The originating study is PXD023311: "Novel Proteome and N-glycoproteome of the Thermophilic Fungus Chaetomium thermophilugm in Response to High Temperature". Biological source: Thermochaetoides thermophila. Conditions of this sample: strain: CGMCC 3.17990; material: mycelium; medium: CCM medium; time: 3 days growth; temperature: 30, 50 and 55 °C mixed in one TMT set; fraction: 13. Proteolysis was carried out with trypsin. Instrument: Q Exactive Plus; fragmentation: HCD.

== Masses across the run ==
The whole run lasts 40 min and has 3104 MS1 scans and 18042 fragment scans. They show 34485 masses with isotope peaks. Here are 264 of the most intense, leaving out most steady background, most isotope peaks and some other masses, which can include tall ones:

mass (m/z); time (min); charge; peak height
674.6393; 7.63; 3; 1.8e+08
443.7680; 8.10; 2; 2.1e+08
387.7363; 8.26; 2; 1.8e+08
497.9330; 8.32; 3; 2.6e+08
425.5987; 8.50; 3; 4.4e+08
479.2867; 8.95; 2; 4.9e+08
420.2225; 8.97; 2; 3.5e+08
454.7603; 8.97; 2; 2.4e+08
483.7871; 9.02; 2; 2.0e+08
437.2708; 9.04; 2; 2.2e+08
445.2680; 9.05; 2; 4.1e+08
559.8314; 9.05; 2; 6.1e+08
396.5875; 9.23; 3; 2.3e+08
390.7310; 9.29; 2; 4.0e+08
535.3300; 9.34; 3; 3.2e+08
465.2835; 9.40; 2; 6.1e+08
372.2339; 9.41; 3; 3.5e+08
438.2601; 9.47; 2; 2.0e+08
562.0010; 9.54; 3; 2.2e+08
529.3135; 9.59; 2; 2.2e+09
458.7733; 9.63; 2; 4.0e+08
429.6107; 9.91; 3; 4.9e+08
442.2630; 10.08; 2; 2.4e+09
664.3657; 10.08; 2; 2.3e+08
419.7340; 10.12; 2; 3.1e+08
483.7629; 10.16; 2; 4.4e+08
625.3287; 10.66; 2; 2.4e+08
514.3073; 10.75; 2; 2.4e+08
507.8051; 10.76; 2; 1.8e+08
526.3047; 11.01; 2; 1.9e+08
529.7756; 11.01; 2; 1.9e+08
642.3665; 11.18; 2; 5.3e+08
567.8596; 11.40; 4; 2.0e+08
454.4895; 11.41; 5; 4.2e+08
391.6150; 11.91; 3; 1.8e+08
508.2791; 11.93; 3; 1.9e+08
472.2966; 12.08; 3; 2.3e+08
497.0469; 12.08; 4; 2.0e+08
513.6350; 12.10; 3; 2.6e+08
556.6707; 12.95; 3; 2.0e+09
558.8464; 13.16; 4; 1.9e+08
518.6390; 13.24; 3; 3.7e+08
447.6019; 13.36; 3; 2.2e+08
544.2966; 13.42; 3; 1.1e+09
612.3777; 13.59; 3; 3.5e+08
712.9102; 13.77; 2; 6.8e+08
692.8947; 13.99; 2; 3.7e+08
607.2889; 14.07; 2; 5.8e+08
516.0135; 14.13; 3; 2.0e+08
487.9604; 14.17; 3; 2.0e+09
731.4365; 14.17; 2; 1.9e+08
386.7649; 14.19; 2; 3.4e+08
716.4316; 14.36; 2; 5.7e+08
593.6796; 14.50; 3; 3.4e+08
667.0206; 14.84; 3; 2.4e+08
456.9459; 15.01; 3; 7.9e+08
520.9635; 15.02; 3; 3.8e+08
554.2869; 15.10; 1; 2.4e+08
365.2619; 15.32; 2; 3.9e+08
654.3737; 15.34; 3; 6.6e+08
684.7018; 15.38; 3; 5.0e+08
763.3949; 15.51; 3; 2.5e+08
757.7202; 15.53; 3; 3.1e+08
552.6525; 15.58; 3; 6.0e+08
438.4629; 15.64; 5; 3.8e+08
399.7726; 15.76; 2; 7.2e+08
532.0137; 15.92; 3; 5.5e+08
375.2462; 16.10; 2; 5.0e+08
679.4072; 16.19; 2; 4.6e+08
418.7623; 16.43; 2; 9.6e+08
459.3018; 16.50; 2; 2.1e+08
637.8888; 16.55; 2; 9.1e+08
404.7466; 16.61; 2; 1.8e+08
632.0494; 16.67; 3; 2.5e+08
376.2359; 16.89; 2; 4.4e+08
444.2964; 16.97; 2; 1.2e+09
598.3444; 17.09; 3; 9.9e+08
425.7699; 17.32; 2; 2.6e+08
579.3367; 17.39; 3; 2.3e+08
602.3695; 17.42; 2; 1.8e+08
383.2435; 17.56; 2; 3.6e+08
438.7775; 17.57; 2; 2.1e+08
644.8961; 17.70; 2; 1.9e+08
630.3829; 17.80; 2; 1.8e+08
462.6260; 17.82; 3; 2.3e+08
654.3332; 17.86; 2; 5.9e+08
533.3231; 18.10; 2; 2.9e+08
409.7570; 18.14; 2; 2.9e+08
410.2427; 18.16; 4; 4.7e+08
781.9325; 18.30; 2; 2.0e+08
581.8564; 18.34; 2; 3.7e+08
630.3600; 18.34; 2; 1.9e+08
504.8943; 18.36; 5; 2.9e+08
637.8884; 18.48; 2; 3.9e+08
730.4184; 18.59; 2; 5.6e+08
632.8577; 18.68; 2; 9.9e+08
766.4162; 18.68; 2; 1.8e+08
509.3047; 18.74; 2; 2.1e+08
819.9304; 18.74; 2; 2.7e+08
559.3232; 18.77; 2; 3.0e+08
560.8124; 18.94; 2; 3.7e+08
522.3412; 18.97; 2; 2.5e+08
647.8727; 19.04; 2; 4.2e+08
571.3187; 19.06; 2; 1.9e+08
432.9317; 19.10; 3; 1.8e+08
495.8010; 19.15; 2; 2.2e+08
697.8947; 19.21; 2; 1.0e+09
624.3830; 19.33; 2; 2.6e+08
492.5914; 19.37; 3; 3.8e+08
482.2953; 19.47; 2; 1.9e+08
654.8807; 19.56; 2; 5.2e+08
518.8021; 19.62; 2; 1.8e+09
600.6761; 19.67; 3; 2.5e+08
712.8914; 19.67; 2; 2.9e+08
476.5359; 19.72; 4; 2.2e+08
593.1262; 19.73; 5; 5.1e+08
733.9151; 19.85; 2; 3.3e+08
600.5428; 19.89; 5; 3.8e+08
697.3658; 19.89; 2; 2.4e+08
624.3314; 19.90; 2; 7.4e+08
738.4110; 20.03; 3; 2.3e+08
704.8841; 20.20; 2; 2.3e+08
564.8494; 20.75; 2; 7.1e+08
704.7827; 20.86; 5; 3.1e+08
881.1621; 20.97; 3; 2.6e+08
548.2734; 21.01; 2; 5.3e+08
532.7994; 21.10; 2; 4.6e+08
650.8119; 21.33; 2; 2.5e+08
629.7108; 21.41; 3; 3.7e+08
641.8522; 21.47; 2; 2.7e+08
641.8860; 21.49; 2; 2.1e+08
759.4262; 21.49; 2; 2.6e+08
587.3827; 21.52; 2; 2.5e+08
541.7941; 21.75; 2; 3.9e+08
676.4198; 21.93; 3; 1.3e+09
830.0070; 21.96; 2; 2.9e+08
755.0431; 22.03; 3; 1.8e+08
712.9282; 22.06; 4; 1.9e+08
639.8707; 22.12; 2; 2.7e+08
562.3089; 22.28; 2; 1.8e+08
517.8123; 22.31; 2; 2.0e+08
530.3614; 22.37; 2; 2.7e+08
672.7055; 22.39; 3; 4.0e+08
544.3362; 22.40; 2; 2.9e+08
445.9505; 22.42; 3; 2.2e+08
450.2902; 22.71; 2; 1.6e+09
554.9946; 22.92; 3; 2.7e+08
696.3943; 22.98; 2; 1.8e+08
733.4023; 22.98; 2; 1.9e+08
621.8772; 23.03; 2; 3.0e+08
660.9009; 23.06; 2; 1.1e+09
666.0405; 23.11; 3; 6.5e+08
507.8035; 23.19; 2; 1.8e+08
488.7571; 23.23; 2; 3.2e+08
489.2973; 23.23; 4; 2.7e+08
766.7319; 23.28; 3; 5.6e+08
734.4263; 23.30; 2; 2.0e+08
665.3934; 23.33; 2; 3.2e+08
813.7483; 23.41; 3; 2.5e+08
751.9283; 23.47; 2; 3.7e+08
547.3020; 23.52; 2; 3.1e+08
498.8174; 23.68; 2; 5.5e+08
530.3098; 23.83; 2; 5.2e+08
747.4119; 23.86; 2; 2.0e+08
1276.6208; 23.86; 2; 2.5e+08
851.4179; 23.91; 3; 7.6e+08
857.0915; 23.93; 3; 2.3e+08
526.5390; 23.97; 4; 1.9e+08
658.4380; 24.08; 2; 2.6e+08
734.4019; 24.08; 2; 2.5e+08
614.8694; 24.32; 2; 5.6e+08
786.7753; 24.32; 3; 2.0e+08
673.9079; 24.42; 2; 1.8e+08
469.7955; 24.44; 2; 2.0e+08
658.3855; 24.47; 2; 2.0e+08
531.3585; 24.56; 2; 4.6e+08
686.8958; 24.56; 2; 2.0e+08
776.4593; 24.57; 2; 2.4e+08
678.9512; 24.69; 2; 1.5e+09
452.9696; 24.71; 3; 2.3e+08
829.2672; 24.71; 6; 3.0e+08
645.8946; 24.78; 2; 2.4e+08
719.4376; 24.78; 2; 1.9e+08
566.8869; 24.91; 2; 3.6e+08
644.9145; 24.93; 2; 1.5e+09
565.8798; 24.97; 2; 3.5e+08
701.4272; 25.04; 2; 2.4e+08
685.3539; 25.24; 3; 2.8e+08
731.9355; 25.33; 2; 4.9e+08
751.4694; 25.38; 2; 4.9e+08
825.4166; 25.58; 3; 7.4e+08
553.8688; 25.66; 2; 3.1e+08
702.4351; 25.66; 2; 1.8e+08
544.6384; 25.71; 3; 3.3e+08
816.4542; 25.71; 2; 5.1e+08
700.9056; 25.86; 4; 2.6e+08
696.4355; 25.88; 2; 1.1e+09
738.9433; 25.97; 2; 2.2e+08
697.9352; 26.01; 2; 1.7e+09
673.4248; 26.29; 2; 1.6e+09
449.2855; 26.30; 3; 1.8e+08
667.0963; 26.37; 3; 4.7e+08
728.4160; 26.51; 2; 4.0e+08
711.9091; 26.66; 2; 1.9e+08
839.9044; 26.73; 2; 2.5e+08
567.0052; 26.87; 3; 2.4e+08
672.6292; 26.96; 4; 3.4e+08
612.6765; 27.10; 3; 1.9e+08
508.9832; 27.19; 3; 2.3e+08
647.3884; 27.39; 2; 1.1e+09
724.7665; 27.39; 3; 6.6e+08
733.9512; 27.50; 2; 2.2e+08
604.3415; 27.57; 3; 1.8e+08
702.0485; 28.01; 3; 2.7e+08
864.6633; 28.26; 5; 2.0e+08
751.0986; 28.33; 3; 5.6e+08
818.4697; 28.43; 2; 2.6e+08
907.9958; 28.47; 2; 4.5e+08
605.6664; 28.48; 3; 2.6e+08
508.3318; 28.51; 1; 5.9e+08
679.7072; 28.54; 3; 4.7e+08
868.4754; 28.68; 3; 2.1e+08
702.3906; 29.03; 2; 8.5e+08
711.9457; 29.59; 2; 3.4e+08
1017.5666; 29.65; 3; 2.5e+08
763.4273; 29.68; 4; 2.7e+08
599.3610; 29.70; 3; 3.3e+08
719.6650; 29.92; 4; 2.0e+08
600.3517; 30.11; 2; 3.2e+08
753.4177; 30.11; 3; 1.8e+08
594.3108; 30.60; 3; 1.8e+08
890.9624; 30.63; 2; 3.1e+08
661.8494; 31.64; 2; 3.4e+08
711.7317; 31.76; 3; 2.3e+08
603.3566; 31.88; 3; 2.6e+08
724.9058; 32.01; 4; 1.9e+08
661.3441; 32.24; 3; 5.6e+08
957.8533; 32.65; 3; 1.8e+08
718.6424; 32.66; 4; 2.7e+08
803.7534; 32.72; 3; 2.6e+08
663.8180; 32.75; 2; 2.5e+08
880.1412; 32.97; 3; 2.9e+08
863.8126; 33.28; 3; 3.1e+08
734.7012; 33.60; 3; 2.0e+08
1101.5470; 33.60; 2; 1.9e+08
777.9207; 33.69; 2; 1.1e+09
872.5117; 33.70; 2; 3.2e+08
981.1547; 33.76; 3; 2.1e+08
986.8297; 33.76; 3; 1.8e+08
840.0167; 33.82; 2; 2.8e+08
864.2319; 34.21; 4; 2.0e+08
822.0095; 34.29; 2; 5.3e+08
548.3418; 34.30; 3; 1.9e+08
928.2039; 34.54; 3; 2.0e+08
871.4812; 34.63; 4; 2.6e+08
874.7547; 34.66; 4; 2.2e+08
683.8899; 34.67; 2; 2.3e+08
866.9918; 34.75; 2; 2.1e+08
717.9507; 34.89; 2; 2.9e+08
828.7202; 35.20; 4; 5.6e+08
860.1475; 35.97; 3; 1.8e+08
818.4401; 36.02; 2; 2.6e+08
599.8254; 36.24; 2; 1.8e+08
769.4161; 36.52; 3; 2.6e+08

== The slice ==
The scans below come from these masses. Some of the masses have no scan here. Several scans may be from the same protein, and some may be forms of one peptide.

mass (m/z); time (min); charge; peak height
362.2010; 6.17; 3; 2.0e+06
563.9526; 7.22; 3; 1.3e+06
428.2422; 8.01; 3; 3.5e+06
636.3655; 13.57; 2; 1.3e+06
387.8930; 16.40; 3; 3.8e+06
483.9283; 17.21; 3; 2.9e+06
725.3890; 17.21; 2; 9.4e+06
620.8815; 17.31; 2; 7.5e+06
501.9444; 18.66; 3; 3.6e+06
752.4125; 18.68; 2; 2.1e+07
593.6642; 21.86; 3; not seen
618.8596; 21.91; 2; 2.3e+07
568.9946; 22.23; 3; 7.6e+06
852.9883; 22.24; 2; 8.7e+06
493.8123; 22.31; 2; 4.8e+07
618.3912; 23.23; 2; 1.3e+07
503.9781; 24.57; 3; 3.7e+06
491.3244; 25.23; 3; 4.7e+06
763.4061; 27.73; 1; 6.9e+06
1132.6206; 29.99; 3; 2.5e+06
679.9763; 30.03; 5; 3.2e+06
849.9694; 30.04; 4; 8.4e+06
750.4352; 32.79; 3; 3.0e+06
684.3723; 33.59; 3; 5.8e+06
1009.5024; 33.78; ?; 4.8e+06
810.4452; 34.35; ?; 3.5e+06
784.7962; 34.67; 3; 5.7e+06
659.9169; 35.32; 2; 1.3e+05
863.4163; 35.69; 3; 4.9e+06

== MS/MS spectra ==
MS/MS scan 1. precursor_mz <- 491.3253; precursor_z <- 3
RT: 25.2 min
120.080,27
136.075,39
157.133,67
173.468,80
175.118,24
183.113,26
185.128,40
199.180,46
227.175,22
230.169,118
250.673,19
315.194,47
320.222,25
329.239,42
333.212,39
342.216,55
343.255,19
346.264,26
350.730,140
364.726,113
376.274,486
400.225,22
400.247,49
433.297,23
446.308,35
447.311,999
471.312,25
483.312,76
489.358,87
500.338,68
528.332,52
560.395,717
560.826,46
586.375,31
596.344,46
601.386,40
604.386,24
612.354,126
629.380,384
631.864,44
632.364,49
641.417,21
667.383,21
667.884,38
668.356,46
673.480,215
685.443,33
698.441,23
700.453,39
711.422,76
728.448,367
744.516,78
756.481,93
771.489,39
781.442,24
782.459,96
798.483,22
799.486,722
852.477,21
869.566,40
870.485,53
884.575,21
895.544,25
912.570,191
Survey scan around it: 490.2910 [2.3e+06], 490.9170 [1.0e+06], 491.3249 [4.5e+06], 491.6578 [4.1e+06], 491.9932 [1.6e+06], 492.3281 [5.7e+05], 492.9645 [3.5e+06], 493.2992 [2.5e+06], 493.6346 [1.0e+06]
Fragment ions:
- 376.27: y1
- 489.36: y2
- 560.40: y3
- 673.48: y4
- 744.52: y5
- 343.26: b1
- 728.45: b5
- 799.49: b6
- 912.57: b7
- 483.31: b3-H2O
- 711.42: b5-NH3
- 782.46: b6-NH3
- 895.54: b7-NH3
- 700.45: a5
- 771.49: a6
- 884.58: a7
- 157.13: LA-CO internal
- 185.13: LA internal
- 230.17: cleaved tag
Best match: (+229.16)-LASNLALALK(+229.16)
Match confidence: low
Competing matches: (+229.16)-LASNLAALLK(+229.16), very low
These differ by one swap of neighbours.

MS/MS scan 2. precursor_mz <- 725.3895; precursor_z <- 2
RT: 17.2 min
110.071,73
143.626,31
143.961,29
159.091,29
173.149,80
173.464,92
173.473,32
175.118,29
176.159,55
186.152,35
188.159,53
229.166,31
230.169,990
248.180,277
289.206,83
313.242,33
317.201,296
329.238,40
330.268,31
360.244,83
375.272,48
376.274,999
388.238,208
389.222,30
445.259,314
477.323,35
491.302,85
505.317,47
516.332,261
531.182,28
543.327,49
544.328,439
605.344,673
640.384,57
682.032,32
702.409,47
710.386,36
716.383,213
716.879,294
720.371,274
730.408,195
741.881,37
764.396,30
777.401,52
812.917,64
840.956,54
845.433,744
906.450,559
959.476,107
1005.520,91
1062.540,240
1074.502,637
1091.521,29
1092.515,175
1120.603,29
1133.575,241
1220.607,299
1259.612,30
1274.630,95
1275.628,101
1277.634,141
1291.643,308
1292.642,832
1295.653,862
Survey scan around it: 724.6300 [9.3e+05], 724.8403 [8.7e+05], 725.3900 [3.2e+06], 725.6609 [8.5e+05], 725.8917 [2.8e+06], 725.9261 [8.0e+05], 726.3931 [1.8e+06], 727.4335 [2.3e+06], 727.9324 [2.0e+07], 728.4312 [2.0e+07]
Fragment ions:
- 376.27: y1
- 491.30: y2
- 605.34: y3
- 720.37: y4
- 906.45: y5
- 1005.52: y6
- 1062.54: y7
- 1133.58: y8
- 317.20: b1
- 388.24: b2
- 445.26: b3
- 544.33: b4
- 730.41: b5
- 845.43: b6
- 959.48: b7
- 1074.50: b8
- 289.21: a1
- 360.24: a2
- 516.33: a4
- 702.41: a5
- 716.38: precursor-H2O 2+
- 716.88: precursor-NH3 2+
- 531.18: WDND internal
- 159.09: immonium W
- 230.17: cleaved tag
Best match: (+229.16)-SAGVWDNDK(+229.16)
Match confidence: very high
Protein: Superoxide dismutase 1 copper chaperone (CTHT_0071390, G0SFM6, Chaetomium thermophilum)

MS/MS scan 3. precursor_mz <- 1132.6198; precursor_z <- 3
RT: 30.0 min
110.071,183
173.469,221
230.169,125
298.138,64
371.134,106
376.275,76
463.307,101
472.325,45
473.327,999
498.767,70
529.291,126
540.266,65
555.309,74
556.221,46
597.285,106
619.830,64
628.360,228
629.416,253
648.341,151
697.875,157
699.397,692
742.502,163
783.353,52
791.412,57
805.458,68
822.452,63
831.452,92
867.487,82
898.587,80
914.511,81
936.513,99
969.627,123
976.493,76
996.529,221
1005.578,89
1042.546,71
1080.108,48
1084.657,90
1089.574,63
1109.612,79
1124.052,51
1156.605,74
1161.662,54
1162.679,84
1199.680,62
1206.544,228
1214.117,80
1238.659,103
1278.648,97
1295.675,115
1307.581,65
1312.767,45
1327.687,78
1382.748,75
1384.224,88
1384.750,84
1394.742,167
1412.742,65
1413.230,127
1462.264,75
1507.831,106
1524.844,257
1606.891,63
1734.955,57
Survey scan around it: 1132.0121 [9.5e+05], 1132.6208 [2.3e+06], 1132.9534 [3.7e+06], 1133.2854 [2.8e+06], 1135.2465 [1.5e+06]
Fragment ions:
- 376.28: y1
- 473.33: y2
- 629.42: y4
- 742.50: y5
- 898.59: y7
- 969.63: y8
- 1084.66: y9
- 1199.68: y10
- 1312.77: y11
- 1524.84: y13
- 831.45: y14 2+
- 1384.75: y25 2+
- 529.29: b3
- 628.36: b4
- 699.40: b5
- 867.49: b7
- 996.53: b8
- 1109.61: b9
- 1238.66: b10
- 1295.68: b11
- 1394.74: b12
- 1507.83: b13
- 1606.89: b14
- 1734.96: b15
- 936.51: b16 2+
- 1042.55: b18 2+
- 1156.61: b20 2+
- 1214.12: b21 2+
- 1327.69: b24 2+
- 1384.22: b25 2+
- 1412.74: b26 2+
- 1462.26: b27 2+
- 822.45: y14-H2O 2+
- 1278.65: b11-NH3
- 298.14: PAE internal
- 540.27: PAELE internal
- 556.22: PDIDD internal
- 597.29: PAELEG internal
- 110.07: immonium H
- 230.17: cleaved tag
Best match: (+229.16)-GNQVAPAELEGVLVQHPDIDDAGVIGVPK(+229.16)
Match confidence: very high
Protein: Uncharacterized protein (CTHT_0052510, G0SDP5, Chaetomium thermophilum)

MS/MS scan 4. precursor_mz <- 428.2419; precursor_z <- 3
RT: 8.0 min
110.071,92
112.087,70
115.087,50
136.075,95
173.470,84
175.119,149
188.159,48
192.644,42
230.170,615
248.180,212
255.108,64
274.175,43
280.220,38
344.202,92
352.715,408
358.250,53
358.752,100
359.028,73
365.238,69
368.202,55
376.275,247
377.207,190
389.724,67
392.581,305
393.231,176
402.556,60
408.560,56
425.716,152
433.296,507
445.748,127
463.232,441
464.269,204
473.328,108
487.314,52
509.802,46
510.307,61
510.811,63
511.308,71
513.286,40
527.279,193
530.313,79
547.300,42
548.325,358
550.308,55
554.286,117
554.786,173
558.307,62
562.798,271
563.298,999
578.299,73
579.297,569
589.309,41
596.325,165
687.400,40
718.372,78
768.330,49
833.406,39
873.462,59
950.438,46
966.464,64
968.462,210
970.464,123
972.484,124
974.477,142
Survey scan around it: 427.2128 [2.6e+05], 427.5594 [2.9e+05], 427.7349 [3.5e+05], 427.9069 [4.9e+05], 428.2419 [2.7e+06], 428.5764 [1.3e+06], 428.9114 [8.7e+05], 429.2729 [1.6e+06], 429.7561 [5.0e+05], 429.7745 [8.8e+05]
Fragment ions:
- 376.28: y1
- 433.30: y2
- 548.33: y3
- 352.72: y4 2+
- 445.75: y6 2+
- 393.23: b1
- 464.27: b2
- 579.30: b3
- 368.20: b4 2+
- 425.72: b5 2+
- 530.31: y3-H2O
- 687.40: y4-NH3
- 344.20: y4-NH3 2+
- 873.46: y6-NH3
- 718.37: b4-NH3
- 365.24: a1
- 112.09: immonium R-NH3
- 136.08: immonium Y
- 230.17: cleaved tag
Best match: (+229.16)-YADRDGK(+229.16)
Match confidence: very high
Protein: Uncharacterized protein (CTHT_0059380, G0SER0, Chaetomium thermophilum)

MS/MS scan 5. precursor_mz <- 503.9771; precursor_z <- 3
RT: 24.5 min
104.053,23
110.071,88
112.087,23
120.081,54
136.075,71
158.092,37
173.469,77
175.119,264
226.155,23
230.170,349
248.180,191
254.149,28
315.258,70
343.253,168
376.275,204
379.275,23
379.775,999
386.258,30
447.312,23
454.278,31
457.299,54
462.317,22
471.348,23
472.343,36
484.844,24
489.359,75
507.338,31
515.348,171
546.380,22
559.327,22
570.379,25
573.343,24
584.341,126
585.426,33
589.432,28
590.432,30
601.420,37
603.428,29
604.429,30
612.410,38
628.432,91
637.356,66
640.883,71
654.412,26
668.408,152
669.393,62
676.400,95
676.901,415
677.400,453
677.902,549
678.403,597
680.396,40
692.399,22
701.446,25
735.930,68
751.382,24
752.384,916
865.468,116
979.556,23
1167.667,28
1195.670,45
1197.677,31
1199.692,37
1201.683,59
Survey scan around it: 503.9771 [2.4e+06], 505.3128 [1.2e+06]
Fragment ions:
- 175.12: y1
- 379.78: y4 2+
- 1167.67: y7
- 584.34: y7 2+
- 343.25: b1
- 637.36: b3
- 752.38: b4
- 865.47: b5
- 668.41: b7 2+
- 158.09: y1-NH3
- 515.35: y2-NH3
- 628.43: y3-NH3
- 315.26: a1
- 471.35: IK(+229.16) internal
- 104.05: immonium M
- 112.09: immonium R-NH3
- 136.08: immonium Y
- 230.17: cleaved tag
Best match: (+229.16)-IYMDIIK(+229.16)R
Match confidence: high
Protein: Uncharacterized protein (CTHT_0058120, G0SCR1, Chaetomium thermophilum)

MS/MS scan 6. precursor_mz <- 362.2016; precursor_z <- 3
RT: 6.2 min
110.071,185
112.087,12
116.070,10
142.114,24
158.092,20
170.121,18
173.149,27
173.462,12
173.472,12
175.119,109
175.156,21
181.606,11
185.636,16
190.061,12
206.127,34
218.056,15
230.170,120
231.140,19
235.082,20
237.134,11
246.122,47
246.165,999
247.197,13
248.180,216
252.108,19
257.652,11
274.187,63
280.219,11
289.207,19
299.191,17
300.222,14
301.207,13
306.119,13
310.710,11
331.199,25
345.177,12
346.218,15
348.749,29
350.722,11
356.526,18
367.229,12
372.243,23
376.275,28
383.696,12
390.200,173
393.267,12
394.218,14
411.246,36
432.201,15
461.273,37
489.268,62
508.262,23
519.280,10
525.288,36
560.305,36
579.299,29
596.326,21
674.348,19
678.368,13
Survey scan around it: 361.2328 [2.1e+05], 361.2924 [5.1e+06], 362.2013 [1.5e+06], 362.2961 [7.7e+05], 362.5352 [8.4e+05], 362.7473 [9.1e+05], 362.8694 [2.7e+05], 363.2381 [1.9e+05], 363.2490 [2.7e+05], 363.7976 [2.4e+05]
Fragment ions:
- 175.12: y1
- 274.19: y2
- 411.25: y3
- 206.13: y3 2+
- 525.29: y4
- 596.33: y5
- 390.20: b1
- 489.27: b2
- 560.31: b3
- 674.35: b4
- 158.09: y1-NH3
- 394.22: y3-NH3
- 508.26: y4-NH3
- 579.30: y5-NH3
- 678.37: y6-NH3
- 461.27: a2
- 356.53: precursor-NH3 3+
- 110.07: immonium H
- 112.09: immonium R-NH3
- 230.17: cleaved tag
Best match: (+229.16)-C(+57.02)VANHVR
Match confidence: very high
Protein: Peptidase S33 tripeptidyl aminopeptidase-like C-terminal domain-containing protein (CTHT_0019240, G0S310, Chaetomium thermophilum)

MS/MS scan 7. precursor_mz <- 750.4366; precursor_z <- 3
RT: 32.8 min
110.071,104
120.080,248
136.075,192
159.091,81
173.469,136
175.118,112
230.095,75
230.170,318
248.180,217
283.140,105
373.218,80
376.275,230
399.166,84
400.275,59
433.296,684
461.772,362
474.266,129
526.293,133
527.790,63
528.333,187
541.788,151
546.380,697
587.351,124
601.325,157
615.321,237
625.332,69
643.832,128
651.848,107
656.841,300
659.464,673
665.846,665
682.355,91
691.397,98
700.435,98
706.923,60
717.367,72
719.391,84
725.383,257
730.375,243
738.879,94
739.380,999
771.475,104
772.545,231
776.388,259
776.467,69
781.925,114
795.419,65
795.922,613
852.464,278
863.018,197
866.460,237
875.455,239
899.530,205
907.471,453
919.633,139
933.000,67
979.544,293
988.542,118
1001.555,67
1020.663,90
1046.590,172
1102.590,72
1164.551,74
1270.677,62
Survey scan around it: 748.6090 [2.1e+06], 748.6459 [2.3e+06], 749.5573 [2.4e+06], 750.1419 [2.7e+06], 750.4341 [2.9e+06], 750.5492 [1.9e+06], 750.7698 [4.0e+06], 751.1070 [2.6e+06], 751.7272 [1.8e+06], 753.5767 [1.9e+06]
Fragment ions:
- 376.28: y1
- 433.30: y2
- 546.38: y3
- 659.46: y4
- 772.55: y5
- 1020.66: y7
- 461.77: b4 2+
- 541.79: b5 2+
- 615.32: b6 2+
- 665.85: b7 2+
- 739.38: b8 2+
- 795.92: b9 2+
- 852.46: b10 2+
- 656.84: b7-H2O 2+
- 730.38: b8-H2O 2+
- 120.08: immonium F
- 136.08: immonium Y
- 230.17: cleaved tag
Best match: (+229.16)-K(+229.16)YGDC(+57.02)FTFILLGK(+229.16)
Match confidence: very high
Protein: Uncharacterized protein (CTHT_0058120, G0SCR1, Chaetomium thermophilum)

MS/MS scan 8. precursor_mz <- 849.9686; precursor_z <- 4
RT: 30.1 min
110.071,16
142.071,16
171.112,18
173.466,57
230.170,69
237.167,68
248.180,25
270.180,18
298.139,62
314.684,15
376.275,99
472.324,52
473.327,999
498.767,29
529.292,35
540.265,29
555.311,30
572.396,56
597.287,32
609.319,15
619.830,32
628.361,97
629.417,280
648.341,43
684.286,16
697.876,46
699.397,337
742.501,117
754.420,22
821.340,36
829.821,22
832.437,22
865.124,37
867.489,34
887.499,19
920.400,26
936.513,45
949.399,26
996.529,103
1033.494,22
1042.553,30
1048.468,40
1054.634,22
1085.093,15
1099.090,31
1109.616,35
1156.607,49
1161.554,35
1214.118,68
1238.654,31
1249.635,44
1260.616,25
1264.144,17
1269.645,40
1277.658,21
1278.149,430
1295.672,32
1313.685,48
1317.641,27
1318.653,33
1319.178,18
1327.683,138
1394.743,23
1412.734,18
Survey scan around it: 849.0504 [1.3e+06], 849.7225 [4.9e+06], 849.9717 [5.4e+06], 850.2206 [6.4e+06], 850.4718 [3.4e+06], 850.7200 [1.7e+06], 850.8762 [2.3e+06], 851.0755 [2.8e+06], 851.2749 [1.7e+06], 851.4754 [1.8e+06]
Fragment ions:
- 376.28: y1
- 473.33: y2
- 237.17: y2 2+
- 572.40: y3
- 629.42: y4
- 742.50: y5
- 529.29: b3
- 628.36: b4
- 699.40: b5
- 867.49: b7
- 996.53: b8
- 1109.62: b9
- 1238.65: b10
- 1295.67: b11
- 1394.74: b12
- 936.51: b16 2+
- 1042.55: b18 2+
- 1099.09: b19 2+
- 1156.61: b20 2+
- 1214.12: b21 2+
- 1249.64: b22 2+
- 1278.15: b23 2+
- 1327.68: b24 2+
- 1412.73: b26 2+
- 754.42: y13-NH3 2+
- 1277.66: b11-H2O
- 1269.65: b23-NH3 2+
- 1319.18: b24-NH3 2+
- 171.11: VA internal
- 270.18: GVL internal
- 298.14: PAE internal
- 540.27: PAELE internal
- 597.29: PAELEG internal
- 110.07: immonium H
- 230.17: cleaved tag
Best match: (+229.16)-GNQVAPAELEGVLVQHPDIDDAGVIGVPK(+229.16) with an M+1 precursor
Match confidence: very high
Protein: Uncharacterized protein (CTHT_0052510, G0SDP5, Chaetomium thermophilum)

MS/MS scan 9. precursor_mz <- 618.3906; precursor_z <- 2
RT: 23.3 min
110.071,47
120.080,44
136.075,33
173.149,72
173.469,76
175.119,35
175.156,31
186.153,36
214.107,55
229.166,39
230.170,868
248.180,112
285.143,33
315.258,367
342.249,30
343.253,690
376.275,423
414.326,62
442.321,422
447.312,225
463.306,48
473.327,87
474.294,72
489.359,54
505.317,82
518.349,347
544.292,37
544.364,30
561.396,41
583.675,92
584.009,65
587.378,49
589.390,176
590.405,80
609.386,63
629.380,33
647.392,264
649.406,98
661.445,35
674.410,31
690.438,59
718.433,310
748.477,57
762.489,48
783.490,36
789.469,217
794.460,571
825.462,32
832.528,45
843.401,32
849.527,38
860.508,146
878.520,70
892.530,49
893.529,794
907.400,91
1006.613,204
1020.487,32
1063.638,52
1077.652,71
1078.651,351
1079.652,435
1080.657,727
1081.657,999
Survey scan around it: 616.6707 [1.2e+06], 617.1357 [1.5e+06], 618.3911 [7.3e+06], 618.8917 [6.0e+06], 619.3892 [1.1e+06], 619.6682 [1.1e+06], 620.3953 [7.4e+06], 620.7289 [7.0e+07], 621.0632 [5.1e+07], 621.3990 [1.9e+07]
Fragment ions:
- 376.28: y1
- 447.31: y2
- 518.35: y3
- 647.39: y4
- 794.46: y5
- 893.53: y6
- 343.25: b1
- 442.32: b2
- 589.39: b3
- 718.43: b4
- 789.47: b5
- 860.51: b6
- 629.38: y4-H2O
- 315.26: a1
- 414.33: a2
- 561.40: a3
- 690.44: a4
- 609.39: precursor-H2O 2+
- 120.08: immonium F
- 230.17: cleaved tag
Best match: (+229.16)-IVFEAAK(+229.16)
Match confidence: high
Protein: Uncharacterized protein (CTHT_0052510, G0SDP5, Chaetomium thermophilum)
Looks chimeric with: (+229.16)-NAETM(+15.99)DLITIEK(+229.16), 3+, precursor 618.01. Ions: y2 505.32, b3 544.29, y5 832.53, b6 907.40, b7 1020.49

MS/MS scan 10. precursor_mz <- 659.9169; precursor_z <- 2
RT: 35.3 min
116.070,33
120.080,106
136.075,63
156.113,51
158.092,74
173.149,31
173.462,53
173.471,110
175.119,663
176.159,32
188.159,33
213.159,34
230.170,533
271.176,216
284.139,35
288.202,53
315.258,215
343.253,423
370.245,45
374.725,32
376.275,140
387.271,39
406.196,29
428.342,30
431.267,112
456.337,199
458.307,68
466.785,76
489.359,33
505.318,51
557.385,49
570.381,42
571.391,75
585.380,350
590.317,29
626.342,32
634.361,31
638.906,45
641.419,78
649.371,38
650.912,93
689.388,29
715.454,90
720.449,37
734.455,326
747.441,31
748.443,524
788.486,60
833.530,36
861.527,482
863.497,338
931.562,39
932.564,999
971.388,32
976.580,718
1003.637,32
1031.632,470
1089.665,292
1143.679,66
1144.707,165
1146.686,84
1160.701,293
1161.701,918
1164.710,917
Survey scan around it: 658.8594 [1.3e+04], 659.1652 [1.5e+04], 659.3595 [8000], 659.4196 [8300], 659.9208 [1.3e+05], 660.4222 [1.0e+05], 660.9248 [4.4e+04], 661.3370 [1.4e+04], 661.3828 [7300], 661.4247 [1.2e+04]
Fragment ions:
- 175.12: y1
- 288.20: y2
- 387.27: y3
- 458.31: y4
- 571.39: y5
- 734.46: y6
- 863.50: y7
- 976.58: y8
- 343.25: b1
- 456.34: b2
- 585.38: b3
- 748.44: b4
- 861.53: b5
- 932.56: b6
- 1031.63: b7
- 1144.71: b8
- 158.09: y1-NH3
- 271.18: y2-NH3
- 370.25: y3-NH3
- 315.26: a1
- 428.34: a2
- 557.39: a3
- 720.45: a4
- 833.53: a5
- 1003.64: a7
- 650.91: precursor-H2O 2+
- 213.16: VL internal
- 406.20: LEY internal
- 136.08: immonium Y
- 230.17: cleaved tag
Best match: (+229.16)-LLEYLAVLR
Match confidence: very high
Protein: Lon protease homolog 2, peroxisomal (CTHT_0033370, G0S5R7, Chaetomium thermophilum)

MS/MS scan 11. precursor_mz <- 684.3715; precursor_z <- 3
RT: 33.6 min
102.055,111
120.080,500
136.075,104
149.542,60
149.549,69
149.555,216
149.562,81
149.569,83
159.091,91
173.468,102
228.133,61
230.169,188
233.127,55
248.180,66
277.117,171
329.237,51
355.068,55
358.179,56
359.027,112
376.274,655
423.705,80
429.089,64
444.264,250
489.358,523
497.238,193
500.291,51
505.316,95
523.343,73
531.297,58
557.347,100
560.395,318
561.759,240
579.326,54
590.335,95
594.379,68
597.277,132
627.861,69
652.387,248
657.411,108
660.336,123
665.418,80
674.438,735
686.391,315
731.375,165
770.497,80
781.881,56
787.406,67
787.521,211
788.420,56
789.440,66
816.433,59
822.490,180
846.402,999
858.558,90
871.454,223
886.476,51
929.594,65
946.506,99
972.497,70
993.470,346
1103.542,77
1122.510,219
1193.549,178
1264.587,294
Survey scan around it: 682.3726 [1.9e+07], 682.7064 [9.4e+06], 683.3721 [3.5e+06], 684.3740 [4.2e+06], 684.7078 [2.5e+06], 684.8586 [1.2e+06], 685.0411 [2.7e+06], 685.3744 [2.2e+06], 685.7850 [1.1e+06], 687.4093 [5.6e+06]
Fragment ions:
- 376.27: y1
- 489.36: y2
- 560.40: y3
- 674.44: y4
- 787.52: y5
- 858.56: y6
- 929.59: y7
- 329.24: b1
- 444.26: b2
- 531.30: b3
- 660.34: b4
- 731.38: b5
- 846.40: b6
- 993.47: b7
- 1122.51: b8
- 1193.55: b9
- 1264.59: b10
- 657.41: y4-NH3
- 770.50: y5-NH3
- 228.13: IN internal
- 277.12: FE internal
- 102.06: immonium E
- 120.08: immonium F
- 230.17: cleaved tag
Best match: (+229.16)-VN(+0.98)SEADFEAAINALK(+229.16)
Match confidence: very high
Protein: Phosphoribosylaminoimidazole carboxylase (CTHT_0054820, G0SBU5, Chaetomium thermophilum)

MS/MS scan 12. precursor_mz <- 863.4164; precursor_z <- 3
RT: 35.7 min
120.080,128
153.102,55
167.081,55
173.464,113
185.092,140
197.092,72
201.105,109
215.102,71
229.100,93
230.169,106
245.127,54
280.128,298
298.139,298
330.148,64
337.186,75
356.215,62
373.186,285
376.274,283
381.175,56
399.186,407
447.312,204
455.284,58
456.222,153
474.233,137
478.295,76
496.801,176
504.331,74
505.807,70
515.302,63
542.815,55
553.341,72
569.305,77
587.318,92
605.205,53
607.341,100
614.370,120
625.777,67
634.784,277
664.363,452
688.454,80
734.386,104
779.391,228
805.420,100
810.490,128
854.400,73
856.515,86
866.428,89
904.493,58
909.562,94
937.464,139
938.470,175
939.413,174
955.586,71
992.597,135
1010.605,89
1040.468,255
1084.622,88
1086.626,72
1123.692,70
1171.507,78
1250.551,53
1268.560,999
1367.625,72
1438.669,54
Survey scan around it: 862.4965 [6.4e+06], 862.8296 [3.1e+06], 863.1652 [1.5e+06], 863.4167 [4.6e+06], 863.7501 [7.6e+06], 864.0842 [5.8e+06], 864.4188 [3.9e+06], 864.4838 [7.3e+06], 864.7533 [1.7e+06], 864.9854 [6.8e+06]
Fragment ions:
- 376.27: y1
- 447.31: y2
- 607.34: y3
- 664.36: y4
- 779.39: y5
- 939.41: y6
- 1040.47: y7
- 1171.51: y8
- 1268.56: y9
- 634.78: y9 2+
- 1367.63: y10
- 1438.67: y11
- 215.10: b2
- 1250.55: y9-H2O
- 625.78: y9-H2O 2+
- 197.09: b2-H2O
- 298.14: b3-H2O
- 399.19: b4-H2O
- 201.11: PM-CO internal
- 229.10: PM internal
- 245.13: PF internal
- 330.15: PMT internal
- 373.19: PFQ internal
- 474.23: TPFQ internal
- 587.32: PFQTL internal
- 605.21: PMTC(+57.02)D internal
- 734.39: PFQTLF internal
- 120.08: immonium F
- 230.17: cleaved tag
Best match: (+42.01)-ATTTPFQTLFAVPMTC(+57.02)DGC(+57.02)AK(+229.16)
Match confidence: very high
Protein: Superoxide dismutase 1 copper chaperone (CTHT_0071390, G0SFM6, Chaetomium thermophilum)

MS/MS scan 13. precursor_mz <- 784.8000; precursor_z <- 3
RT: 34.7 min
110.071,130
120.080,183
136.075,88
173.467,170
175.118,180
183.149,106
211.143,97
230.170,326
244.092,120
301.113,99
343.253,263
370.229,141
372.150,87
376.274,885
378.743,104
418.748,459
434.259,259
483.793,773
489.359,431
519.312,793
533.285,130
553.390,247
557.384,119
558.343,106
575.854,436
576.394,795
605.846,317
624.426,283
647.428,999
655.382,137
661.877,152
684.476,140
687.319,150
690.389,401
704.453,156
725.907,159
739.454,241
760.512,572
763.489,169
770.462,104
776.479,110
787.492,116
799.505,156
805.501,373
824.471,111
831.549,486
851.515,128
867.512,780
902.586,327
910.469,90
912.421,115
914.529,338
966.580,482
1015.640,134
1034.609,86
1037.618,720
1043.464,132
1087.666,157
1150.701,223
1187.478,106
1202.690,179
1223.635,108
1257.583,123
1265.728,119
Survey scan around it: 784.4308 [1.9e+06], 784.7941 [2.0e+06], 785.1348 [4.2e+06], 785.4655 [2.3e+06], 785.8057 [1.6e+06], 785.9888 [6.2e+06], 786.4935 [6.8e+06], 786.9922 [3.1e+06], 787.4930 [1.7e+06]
Fragment ions:
- 376.27: y1
- 489.36: y2
- 576.39: y3
- 647.43: y4
- 760.51: y5
- 831.55: y6
- 902.59: y7
- 1087.67: y10
- 1202.69: y11
- 343.25: b1
- 553.39: b3
- 624.43: b4
- 739.45: b5
- 867.51: b6
- 966.58: b7
- 1037.62: b8
- 1150.70: b9
- 1265.73: b10
- 183.15: PI-CO internal
- 211.14: PI internal
- 244.09: DQ internal
- 301.11: DGGA internal
- 230.17: cleaved tag
Best match: (+229.16)-IPIADQVAIDGGAAALASLK(+229.16)
Match confidence: very high
Protein: Phosphoribosylaminoimidazole carboxylase (CTHT_0054820, G0SBU5, Chaetomium thermophilum)

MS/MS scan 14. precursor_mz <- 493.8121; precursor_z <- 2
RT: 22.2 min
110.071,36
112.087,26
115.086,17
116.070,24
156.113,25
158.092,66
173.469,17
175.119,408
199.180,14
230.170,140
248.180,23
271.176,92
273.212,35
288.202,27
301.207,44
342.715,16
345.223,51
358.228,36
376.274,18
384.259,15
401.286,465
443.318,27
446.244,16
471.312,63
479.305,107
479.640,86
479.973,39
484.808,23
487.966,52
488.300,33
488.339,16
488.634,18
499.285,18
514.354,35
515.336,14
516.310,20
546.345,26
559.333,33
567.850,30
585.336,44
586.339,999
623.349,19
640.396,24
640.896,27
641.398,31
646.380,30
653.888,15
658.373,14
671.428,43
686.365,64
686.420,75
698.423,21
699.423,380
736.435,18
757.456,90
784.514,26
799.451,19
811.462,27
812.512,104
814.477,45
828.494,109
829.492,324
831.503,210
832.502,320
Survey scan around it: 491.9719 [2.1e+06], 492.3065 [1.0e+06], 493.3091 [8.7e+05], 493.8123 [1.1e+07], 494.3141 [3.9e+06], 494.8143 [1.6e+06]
Fragment ions:
- 175.12: y1
- 288.20: y2
- 401.29: y3
- 516.31: y4
- 686.42: y6
- 301.21: b1
- 358.23: b2
- 471.31: b3
- 586.34: b4
- 699.42: b5
- 812.51: b6
- 158.09: y1-NH3
- 271.18: y2-NH3
- 384.26: y3-NH3
- 499.29: y4-NH3
- 273.21: a1
- 443.32: a3
- 671.43: a5
- 784.51: a6
- 484.81: precursor-H2O 2+
- 112.09: immonium R-NH3
- 230.17: cleaved tag
Best match: (+229.16)-AGLDILR
Match confidence: very high
Protein: Phosphoribosylaminoimidazole carboxylase (CTHT_0054820, G0SBU5, Chaetomium thermophilum)

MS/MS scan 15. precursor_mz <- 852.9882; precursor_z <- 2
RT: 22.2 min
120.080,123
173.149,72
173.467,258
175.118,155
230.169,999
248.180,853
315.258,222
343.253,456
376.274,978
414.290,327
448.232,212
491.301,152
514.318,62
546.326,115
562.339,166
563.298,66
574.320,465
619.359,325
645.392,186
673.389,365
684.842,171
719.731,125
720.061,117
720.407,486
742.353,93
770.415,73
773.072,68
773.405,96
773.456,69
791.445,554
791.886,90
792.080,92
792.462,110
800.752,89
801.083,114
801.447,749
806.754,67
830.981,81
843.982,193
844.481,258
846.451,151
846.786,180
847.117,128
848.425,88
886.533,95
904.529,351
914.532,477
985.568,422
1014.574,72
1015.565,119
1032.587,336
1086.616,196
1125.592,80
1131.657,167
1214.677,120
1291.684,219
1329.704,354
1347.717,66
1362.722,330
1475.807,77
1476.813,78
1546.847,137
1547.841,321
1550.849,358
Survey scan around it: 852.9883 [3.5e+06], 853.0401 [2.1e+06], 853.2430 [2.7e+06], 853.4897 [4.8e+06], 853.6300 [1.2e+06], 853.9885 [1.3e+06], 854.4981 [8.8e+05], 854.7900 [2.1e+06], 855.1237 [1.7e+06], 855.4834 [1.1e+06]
Fragment ions:
- 376.27: y1
- 491.30: y2
- 562.34: y3
- 619.36: y4
- 720.41: y5
- 791.45: y6
- 904.53: y7
- 1032.59: y8
- 1131.66: y9
- 1291.68: y10
- 1362.72: y11
- 343.25: b1
- 414.29: b2
- 574.32: b3
- 673.39: b4
- 801.45: b5
- 914.53: b6
- 985.57: b7
- 1086.62: b8
- 1214.68: b10
- 1329.70: b11
- 1014.57: y8-H2O
- 1015.57: y8-NH3
- 315.26: a1
- 546.33: a3
- 645.39: a4
- 773.46: a5
- 886.53: a6
- 843.98: precursor-H2O 2+
- 844.48: precursor-NH3 2+
- 230.17: cleaved tag
Best match: (+229.16)-LAC(+57.02)VQLATGADK(+229.16)
Match confidence: very high
Protein: Hydrolase-like protein (CTHT_0062560, G0SE61, Chaetomium thermophilum)

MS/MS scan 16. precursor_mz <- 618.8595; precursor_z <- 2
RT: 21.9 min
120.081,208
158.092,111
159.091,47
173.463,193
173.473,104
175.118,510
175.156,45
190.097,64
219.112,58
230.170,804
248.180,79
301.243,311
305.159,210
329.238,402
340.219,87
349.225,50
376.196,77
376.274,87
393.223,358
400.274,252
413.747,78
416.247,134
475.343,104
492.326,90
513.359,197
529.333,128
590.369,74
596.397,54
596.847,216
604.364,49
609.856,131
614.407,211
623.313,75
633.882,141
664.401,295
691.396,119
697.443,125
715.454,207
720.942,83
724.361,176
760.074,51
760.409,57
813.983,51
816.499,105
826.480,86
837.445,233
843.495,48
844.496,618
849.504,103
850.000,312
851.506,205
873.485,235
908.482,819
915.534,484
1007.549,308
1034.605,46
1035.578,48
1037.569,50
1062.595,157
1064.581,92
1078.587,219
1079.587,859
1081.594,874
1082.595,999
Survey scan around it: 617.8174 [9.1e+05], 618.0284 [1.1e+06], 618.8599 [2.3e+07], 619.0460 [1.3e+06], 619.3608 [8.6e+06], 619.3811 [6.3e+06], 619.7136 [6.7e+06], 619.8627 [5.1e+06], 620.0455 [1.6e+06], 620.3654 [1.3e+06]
Fragment ions:
- 175.12: y1
- 393.22: y3
- 623.31: y5
- 724.36: y6
- 837.45: y7
- 908.48: y8
- 329.24: b1
- 400.27: b2
- 513.36: b3
- 614.41: b4
- 715.45: b5
- 844.50: b6
- 915.53: b7
- 1062.60: b8
- 158.09: y1-NH3
- 305.16: y2-NH3
- 376.20: y3-NH3
- 596.40: b4-H2O
- 697.44: b5-H2O
- 826.48: b6-H2O
- 301.24: a1
- 816.50: a6
- 1034.61: a8
- 609.86: precursor-H2O 2+
- 219.11: AF internal
- 120.08: immonium F
- 230.17: cleaved tag
Best match: (+229.16)-VALTTEAFR
Match confidence: very high
Protein: Uncharacterized protein (CTHT_0058120, G0SCR1, Chaetomium thermophilum)

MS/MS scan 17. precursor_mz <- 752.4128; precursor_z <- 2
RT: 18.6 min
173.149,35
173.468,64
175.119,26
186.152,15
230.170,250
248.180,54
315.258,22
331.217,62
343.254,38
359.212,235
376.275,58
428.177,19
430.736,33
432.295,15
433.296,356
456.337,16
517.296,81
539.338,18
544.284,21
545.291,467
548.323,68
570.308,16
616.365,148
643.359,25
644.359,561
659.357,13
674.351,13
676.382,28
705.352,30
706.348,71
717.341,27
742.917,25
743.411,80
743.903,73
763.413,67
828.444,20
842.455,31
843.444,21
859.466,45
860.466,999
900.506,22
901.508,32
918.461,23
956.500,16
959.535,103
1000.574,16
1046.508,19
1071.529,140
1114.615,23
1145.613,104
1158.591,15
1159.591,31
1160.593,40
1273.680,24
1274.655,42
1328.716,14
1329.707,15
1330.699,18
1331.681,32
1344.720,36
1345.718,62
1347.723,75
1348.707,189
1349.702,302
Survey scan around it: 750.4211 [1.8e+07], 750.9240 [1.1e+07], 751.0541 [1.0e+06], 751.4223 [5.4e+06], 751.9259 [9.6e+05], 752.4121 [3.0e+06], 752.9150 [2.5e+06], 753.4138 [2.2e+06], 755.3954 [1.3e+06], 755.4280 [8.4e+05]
Fragment ions:
- 376.28: y1
- 433.30: y2
- 548.32: y3
- 676.38: y4
- 763.41: y5
- 860.47: y6
- 430.74: y6 2+
- 959.54: y7
- 1145.61: y8
- 359.21: b1
- 545.29: b2
- 644.36: b3
- 828.44: b5
- 956.50: b6
- 1071.53: b7
- 659.36: y4-NH3
- 842.46: y6-H2O
- 843.44: y6-NH3
- 331.22: a1
- 517.30: a2
- 616.37: a3
- 743.41: precursor-H2O 2+
- 743.90: precursor-NH3 2+
- 428.18: PSQD internal
- 230.17: cleaved tag
Best match: (+229.16)-EWVPSQDGK(+229.16)
Match confidence: very high
Protein: Isoamyl alcohol oxidase-like protein (CTHT_0064240, G0SEM1, Chaetomium thermophilum)

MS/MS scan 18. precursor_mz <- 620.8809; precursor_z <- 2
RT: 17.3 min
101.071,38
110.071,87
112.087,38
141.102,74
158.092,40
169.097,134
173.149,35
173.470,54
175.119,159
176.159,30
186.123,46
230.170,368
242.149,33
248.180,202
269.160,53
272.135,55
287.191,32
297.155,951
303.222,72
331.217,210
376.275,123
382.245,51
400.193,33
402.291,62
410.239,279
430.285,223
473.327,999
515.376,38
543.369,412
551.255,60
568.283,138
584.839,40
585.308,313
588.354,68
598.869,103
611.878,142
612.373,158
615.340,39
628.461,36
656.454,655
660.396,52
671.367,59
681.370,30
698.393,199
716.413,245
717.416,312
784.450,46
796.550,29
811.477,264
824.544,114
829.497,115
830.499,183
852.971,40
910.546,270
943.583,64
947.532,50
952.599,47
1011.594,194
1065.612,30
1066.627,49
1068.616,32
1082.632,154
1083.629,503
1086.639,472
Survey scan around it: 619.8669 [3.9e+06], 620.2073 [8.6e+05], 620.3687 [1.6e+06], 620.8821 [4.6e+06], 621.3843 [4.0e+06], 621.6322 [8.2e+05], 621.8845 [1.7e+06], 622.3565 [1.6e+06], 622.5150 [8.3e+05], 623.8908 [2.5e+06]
Fragment ions:
- 175.12: y1
- 585.31: y5
- 698.39: y6
- 811.48: y7
- 910.55: y8
- 331.22: b1
- 430.29: b2
- 543.37: b3
- 656.45: b4
- 824.54: b6
- 952.60: b7
- 158.09: y1-NH3
- 272.14: y2-NH3
- 400.19: y3-NH3
- 568.28: y5-NH3
- 681.37: y6-NH3
- 303.22: a1
- 402.29: a2
- 515.38: a3
- 628.46: a4
- 796.55: a6
- 611.88: precursor-H2O 2+
- 612.37: precursor-NH3 2+
- 297.16: PAQ internal
- 410.24: LPAQ internal
- 101.07: immonium Q
- 112.09: immonium R-NH3
- 230.17: cleaved tag
Best match: (+229.16)-TVLLPAQNR
Match confidence: very high
Protein: Lon protease homolog 2, peroxisomal (CTHT_0033370, G0S5R7, Chaetomium thermophilum)

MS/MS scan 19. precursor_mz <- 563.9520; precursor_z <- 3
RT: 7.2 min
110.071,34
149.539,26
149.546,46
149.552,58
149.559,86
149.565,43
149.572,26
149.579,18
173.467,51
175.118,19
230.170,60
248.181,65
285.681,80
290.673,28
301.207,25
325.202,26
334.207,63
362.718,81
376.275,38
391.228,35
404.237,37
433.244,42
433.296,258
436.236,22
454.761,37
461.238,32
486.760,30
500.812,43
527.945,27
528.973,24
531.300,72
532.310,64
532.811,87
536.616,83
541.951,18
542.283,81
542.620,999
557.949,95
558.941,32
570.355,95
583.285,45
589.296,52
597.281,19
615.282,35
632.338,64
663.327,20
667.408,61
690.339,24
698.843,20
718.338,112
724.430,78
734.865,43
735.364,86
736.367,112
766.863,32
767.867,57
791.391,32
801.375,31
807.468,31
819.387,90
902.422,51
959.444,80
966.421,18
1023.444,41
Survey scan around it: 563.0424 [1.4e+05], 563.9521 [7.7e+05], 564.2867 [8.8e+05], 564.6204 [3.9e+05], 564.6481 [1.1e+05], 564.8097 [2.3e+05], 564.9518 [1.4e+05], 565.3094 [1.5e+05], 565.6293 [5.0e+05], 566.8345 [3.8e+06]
Fragment ions:
- 376.28: y1
- 433.30: y2
- 570.36: y3
- 285.68: y3 2+
- 667.41: y4
- 334.21: y4 2+
- 724.43: y5
- 362.72: y5 2+
- 436.24: y6 2+
- 486.76: y7 2+
- 301.21: b1
- 461.24: b2
- 589.30: b3
- 718.34: b4
- 819.39: b5
- 966.42: b6
- 1023.44: b7
- 807.47: y6-CH4SO
- 404.24: y6-CH4SO 2+
- 454.76: y7-CH4SO 2+
- 801.38: b5-H2O
- 902.42: b6-CH4SO
- 959.44: b7-CH4SO
- 433.24: a2
- 690.34: a4
- 791.39: a5
- 542.62: precursor-CH4SO 3+
- 557.95: precursor-H2O 3+
- 110.07: immonium H
- 230.17: cleaved tag
Best match: (+229.16)-AC(+57.02)QETM(+15.99)GPHGK(+229.16)
Match confidence: very high
Protein: Peptidase S33 tripeptidyl aminopeptidase-like C-terminal domain-containing protein (CTHT_0019240, G0S310, Chaetomium thermophilum)

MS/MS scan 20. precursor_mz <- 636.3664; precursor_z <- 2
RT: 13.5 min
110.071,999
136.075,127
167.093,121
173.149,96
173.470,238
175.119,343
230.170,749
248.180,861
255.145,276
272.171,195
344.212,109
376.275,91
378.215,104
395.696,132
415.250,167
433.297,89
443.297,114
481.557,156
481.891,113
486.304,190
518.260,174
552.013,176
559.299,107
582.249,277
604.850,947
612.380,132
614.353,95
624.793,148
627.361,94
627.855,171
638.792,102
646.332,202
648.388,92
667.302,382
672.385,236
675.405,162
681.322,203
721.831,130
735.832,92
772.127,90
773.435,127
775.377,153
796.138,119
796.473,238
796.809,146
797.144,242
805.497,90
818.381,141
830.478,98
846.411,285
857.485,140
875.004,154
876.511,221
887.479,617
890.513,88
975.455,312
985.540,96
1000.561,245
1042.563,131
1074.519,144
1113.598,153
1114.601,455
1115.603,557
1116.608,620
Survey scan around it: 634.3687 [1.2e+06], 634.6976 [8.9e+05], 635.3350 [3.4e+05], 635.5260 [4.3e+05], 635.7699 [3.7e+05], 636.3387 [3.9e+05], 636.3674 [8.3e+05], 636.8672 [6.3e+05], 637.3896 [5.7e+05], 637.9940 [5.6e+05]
Fragment ions:
- 175.12: y1
- 272.17: y2
- 857.49: y8
- 985.54: y9
- 415.25: b2
- 559.30: b4
- 672.39: b5
- 773.44: b6
- 887.48: b7
- 1000.56: b8
- 255.15: y2-NH3
- 627.36: precursor-H2O 2+
- 627.86: precursor-NH3 2+
- 230.17: cleaved tag
Best match: (+229.16)-GQSGITNIPR
Match confidence: very high
Protein: Uncharacterized protein (CTHT_0058120, G0SCR1, Chaetomium thermophilum)

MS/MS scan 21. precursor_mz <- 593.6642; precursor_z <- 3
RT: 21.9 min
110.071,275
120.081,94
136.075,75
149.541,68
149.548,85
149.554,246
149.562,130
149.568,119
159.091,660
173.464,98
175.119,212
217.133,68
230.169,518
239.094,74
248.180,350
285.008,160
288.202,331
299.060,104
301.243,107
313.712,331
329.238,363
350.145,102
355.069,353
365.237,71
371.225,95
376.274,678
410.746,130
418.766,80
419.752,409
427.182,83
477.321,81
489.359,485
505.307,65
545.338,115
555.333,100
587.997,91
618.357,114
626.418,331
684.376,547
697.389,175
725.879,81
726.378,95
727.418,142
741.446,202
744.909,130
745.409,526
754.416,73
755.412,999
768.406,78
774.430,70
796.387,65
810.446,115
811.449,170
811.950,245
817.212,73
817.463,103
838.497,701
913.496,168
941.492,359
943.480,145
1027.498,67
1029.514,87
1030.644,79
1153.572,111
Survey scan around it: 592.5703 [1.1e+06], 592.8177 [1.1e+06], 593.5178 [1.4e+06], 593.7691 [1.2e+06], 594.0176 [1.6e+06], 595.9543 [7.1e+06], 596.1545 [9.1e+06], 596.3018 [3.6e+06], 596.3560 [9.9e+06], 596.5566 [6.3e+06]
Fragment ions:
- 376.27: y1
- 489.36: y2
- 626.42: y3
- 313.71: y3 2+
- 741.45: y4
- 371.23: y4 2+
- 838.50: y5
- 419.75: y5 2+
- 725.88: y10 2+
- 329.24: b1
- 555.33: b3
- 684.38: b4
- 755.41: b5
- 941.49: b6
- 1153.57: b8
- 410.75: y5-H2O 2+
- 301.24: a1
- 727.42: a5
- 913.50: a6
- 350.15: PDH internal
- 427.18: PEEA internal
- 110.07: immonium H
- 159.09: immonium W
- 230.17: cleaved tag
- 726.38: y10 2+ M+1
Best match: (+229.16)-VPEEAWPDHLK(+229.16)
Match confidence: very high
Protein: C2H2-type domain-containing protein (CTHT_0023000, G0S4J0, Chaetomium thermophilum)

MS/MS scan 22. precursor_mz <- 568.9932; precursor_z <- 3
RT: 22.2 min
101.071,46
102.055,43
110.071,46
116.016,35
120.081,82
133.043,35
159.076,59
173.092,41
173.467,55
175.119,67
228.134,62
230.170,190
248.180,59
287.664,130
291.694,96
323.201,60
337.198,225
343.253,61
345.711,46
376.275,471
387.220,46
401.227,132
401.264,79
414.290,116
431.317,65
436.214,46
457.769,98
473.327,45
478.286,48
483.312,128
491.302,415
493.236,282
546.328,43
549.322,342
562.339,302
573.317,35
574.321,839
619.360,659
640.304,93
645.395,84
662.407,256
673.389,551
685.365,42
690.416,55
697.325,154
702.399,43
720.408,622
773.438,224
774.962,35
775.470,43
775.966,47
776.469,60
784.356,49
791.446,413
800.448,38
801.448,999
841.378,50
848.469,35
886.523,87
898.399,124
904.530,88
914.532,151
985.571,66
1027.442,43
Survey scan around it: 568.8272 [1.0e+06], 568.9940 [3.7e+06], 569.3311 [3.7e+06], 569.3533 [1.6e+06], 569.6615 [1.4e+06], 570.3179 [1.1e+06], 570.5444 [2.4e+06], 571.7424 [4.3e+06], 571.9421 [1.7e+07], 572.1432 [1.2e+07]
Same neutral mass as scan 15, at another charge and at about the same time. The peaks in common include that scan's b7, y1, y2, y3, y4, y5, y6 and y7.
Fragment ions:
- 376.28: y1
- 491.30: y2
- 562.34: y3
- 619.36: y4
- 720.41: y5
- 791.45: y6
- 904.53: y7
- 343.25: b1
- 414.29: b2
- 574.32: b3
- 673.39: b4
- 801.45: b5
- 914.53: b6
- 985.57: b7
- 702.40: y5-H2O
- 773.44: y6-H2O
- 387.22: y6-H2O 2+
- 886.52: y7-H2O
- 546.33: a3
- 645.40: a4
- 159.08: TG internal
- 173.09: AT internal
- 228.13: VQ internal
- 101.07: immonium Q
- 133.04: immonium C(cam)
- 230.17: cleaved tag
Best match: (+229.16)-LAC(+57.02)VQLATGADK(+229.16)
Match confidence: very high
Protein: Hydrolase-like protein (CTHT_0062560, G0SE61, Chaetomium thermophilum)

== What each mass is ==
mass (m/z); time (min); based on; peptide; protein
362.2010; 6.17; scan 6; (+229.16)-C(+57.02)VANHVR; Peptidase S33 tripeptidyl aminopeptidase-like C-terminal domain-containing protein (G0S310)
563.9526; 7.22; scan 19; (+229.16)-AC(+57.02)QETM(+15.99)GPHGK(+229.16); Peptidase S33 tripeptidyl aminopeptidase-like C-terminal domain-containing protein (G0S310)
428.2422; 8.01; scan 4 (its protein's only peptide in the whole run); (+229.16)-YADRDGK(+229.16); Uncharacterized protein (G0SER0) (rests on one peptide)
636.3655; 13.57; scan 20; (+229.16)-GQSGITNIPR; Uncharacterized protein (G0SCR1)
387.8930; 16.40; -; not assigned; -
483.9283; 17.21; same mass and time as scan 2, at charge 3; (+229.16)-SAGVWDNDK(+229.16); Superoxide dismutase 1 copper chaperone (G0SFM6)
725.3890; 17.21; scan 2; (+229.16)-SAGVWDNDK(+229.16); Superoxide dismutase 1 copper chaperone (G0SFM6)
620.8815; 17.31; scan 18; (+229.16)-TVLLPAQNR; Lon protease homolog 2, peroxisomal (G0S5R7)
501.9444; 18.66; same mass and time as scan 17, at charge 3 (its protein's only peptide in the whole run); (+229.16)-EWVPSQDGK(+229.16); Isoamyl alcohol oxidase-like protein (G0SEM1) (rests on one peptide)
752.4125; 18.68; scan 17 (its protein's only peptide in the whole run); (+229.16)-EWVPSQDGK(+229.16); Isoamyl alcohol oxidase-like protein (G0SEM1) (rests on one peptide)
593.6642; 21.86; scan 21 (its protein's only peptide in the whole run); (+229.16)-VPEEAWPDHLK(+229.16); C2H2-type domain-containing protein (G0S4J0) (rests on one peptide)
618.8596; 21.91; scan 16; (+229.16)-VALTTEAFR; Uncharacterized protein (G0SCR1)
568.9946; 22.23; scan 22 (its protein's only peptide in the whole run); (+229.16)-LAC(+57.02)VQLATGADK(+229.16); Hydrolase-like protein (G0SE61) (rests on one peptide)
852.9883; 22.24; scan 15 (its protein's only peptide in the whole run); (+229.16)-LAC(+57.02)VQLATGADK(+229.16); Hydrolase-like protein (G0SE61) (rests on one peptide)
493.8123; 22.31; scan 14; (+229.16)-AGLDILR; Phosphoribosylaminoimidazole carboxylase (G0SBU5)
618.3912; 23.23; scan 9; (+229.16)-IVFEAAK(+229.16); Uncharacterized protein (G0SDP5)
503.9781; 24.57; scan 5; (+229.16)-IYMDIIK(+229.16)R; Uncharacterized protein (G0SCR1)
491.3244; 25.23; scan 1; (+229.16)-LASNLALALK(+229.16) (uncertain); -
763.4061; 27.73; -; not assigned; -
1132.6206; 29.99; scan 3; (+229.16)-GNQVAPAELEGVLVQHPDIDDAGVIGVPK(+229.16); Uncharacterized protein (G0SDP5)
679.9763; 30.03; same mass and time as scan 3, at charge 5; (+229.16)-GNQVAPAELEGVLVQHPDIDDAGVIGVPK(+229.16); Uncharacterized protein (G0SDP5)
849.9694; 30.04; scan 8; (+229.16)-GNQVAPAELEGVLVQHPDIDDAGVIGVPK(+229.16) with an M+1 precursor; Uncharacterized protein (G0SDP5)
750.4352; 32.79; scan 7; (+229.16)-K(+229.16)YGDC(+57.02)FTFILLGK(+229.16); Uncharacterized protein (G0SCR1)
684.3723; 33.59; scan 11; (+229.16)-VN(+0.98)SEADFEAAINALK(+229.16); Phosphoribosylaminoimidazole carboxylase (G0SBU5)
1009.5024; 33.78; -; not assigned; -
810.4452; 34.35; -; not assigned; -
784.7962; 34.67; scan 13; (+229.16)-IPIADQVAIDGGAAALASLK(+229.16); Phosphoribosylaminoimidazole carboxylase (G0SBU5)
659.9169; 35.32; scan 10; (+229.16)-LLEYLAVLR; Lon protease homolog 2, peroxisomal (G0S5R7)
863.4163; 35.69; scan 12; (+42.01)-ATTTPFQTLFAVPMTC(+57.02)DGC(+57.02)AK(+229.16); Superoxide dismutase 1 copper chaperone (G0SFM6)

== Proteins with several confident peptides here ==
- Scans 2 and 12: 2 peptides of Superoxide dismutase 1 copper chaperone (CTHT_0071390, G0SFM6, Chaetomium thermophilum). These scans cover residues 2-22 and 244-252 of its 275 residues.
- Scans 3, 8 and 9: 2 peptides of Uncharacterized protein (CTHT_0052510, G0SDP5, Chaetomium thermophilum). These scans cover residues 132-138 and 482-510 of its 590 residues.
- Scans 5, 7, 16 and 20: 4 peptides of Uncharacterized protein (CTHT_0058120, G0SCR1, Chaetomium thermophilum). These scans cover residues 148-160, 218-226, 248-257 and 323-330 of its 594 residues.
- Scans 6 and 19: 2 peptides of Peptidase S33 tripeptidyl aminopeptidase-like C-terminal domain-containing protein (CTHT_0019240, G0S310, Chaetomium thermophilum). These scans cover residues 191-201 and 506-512 of its 572 residues.
- Scans 10 and 18: 2 peptides of Lon protease homolog 2, peroxisomal (CTHT_0033370, G0S5R7, Chaetomium thermophilum). These scans cover residues 424-432 and 898-906 of its 954 residues.
- Scans 11, 13 and 14: 3 peptides of Phosphoribosylaminoimidazole carboxylase (CTHT_0054820, G0SBU5, Chaetomium thermophilum). These scans cover residues 131-150, 177-191 and 459-465 of its 614 residues.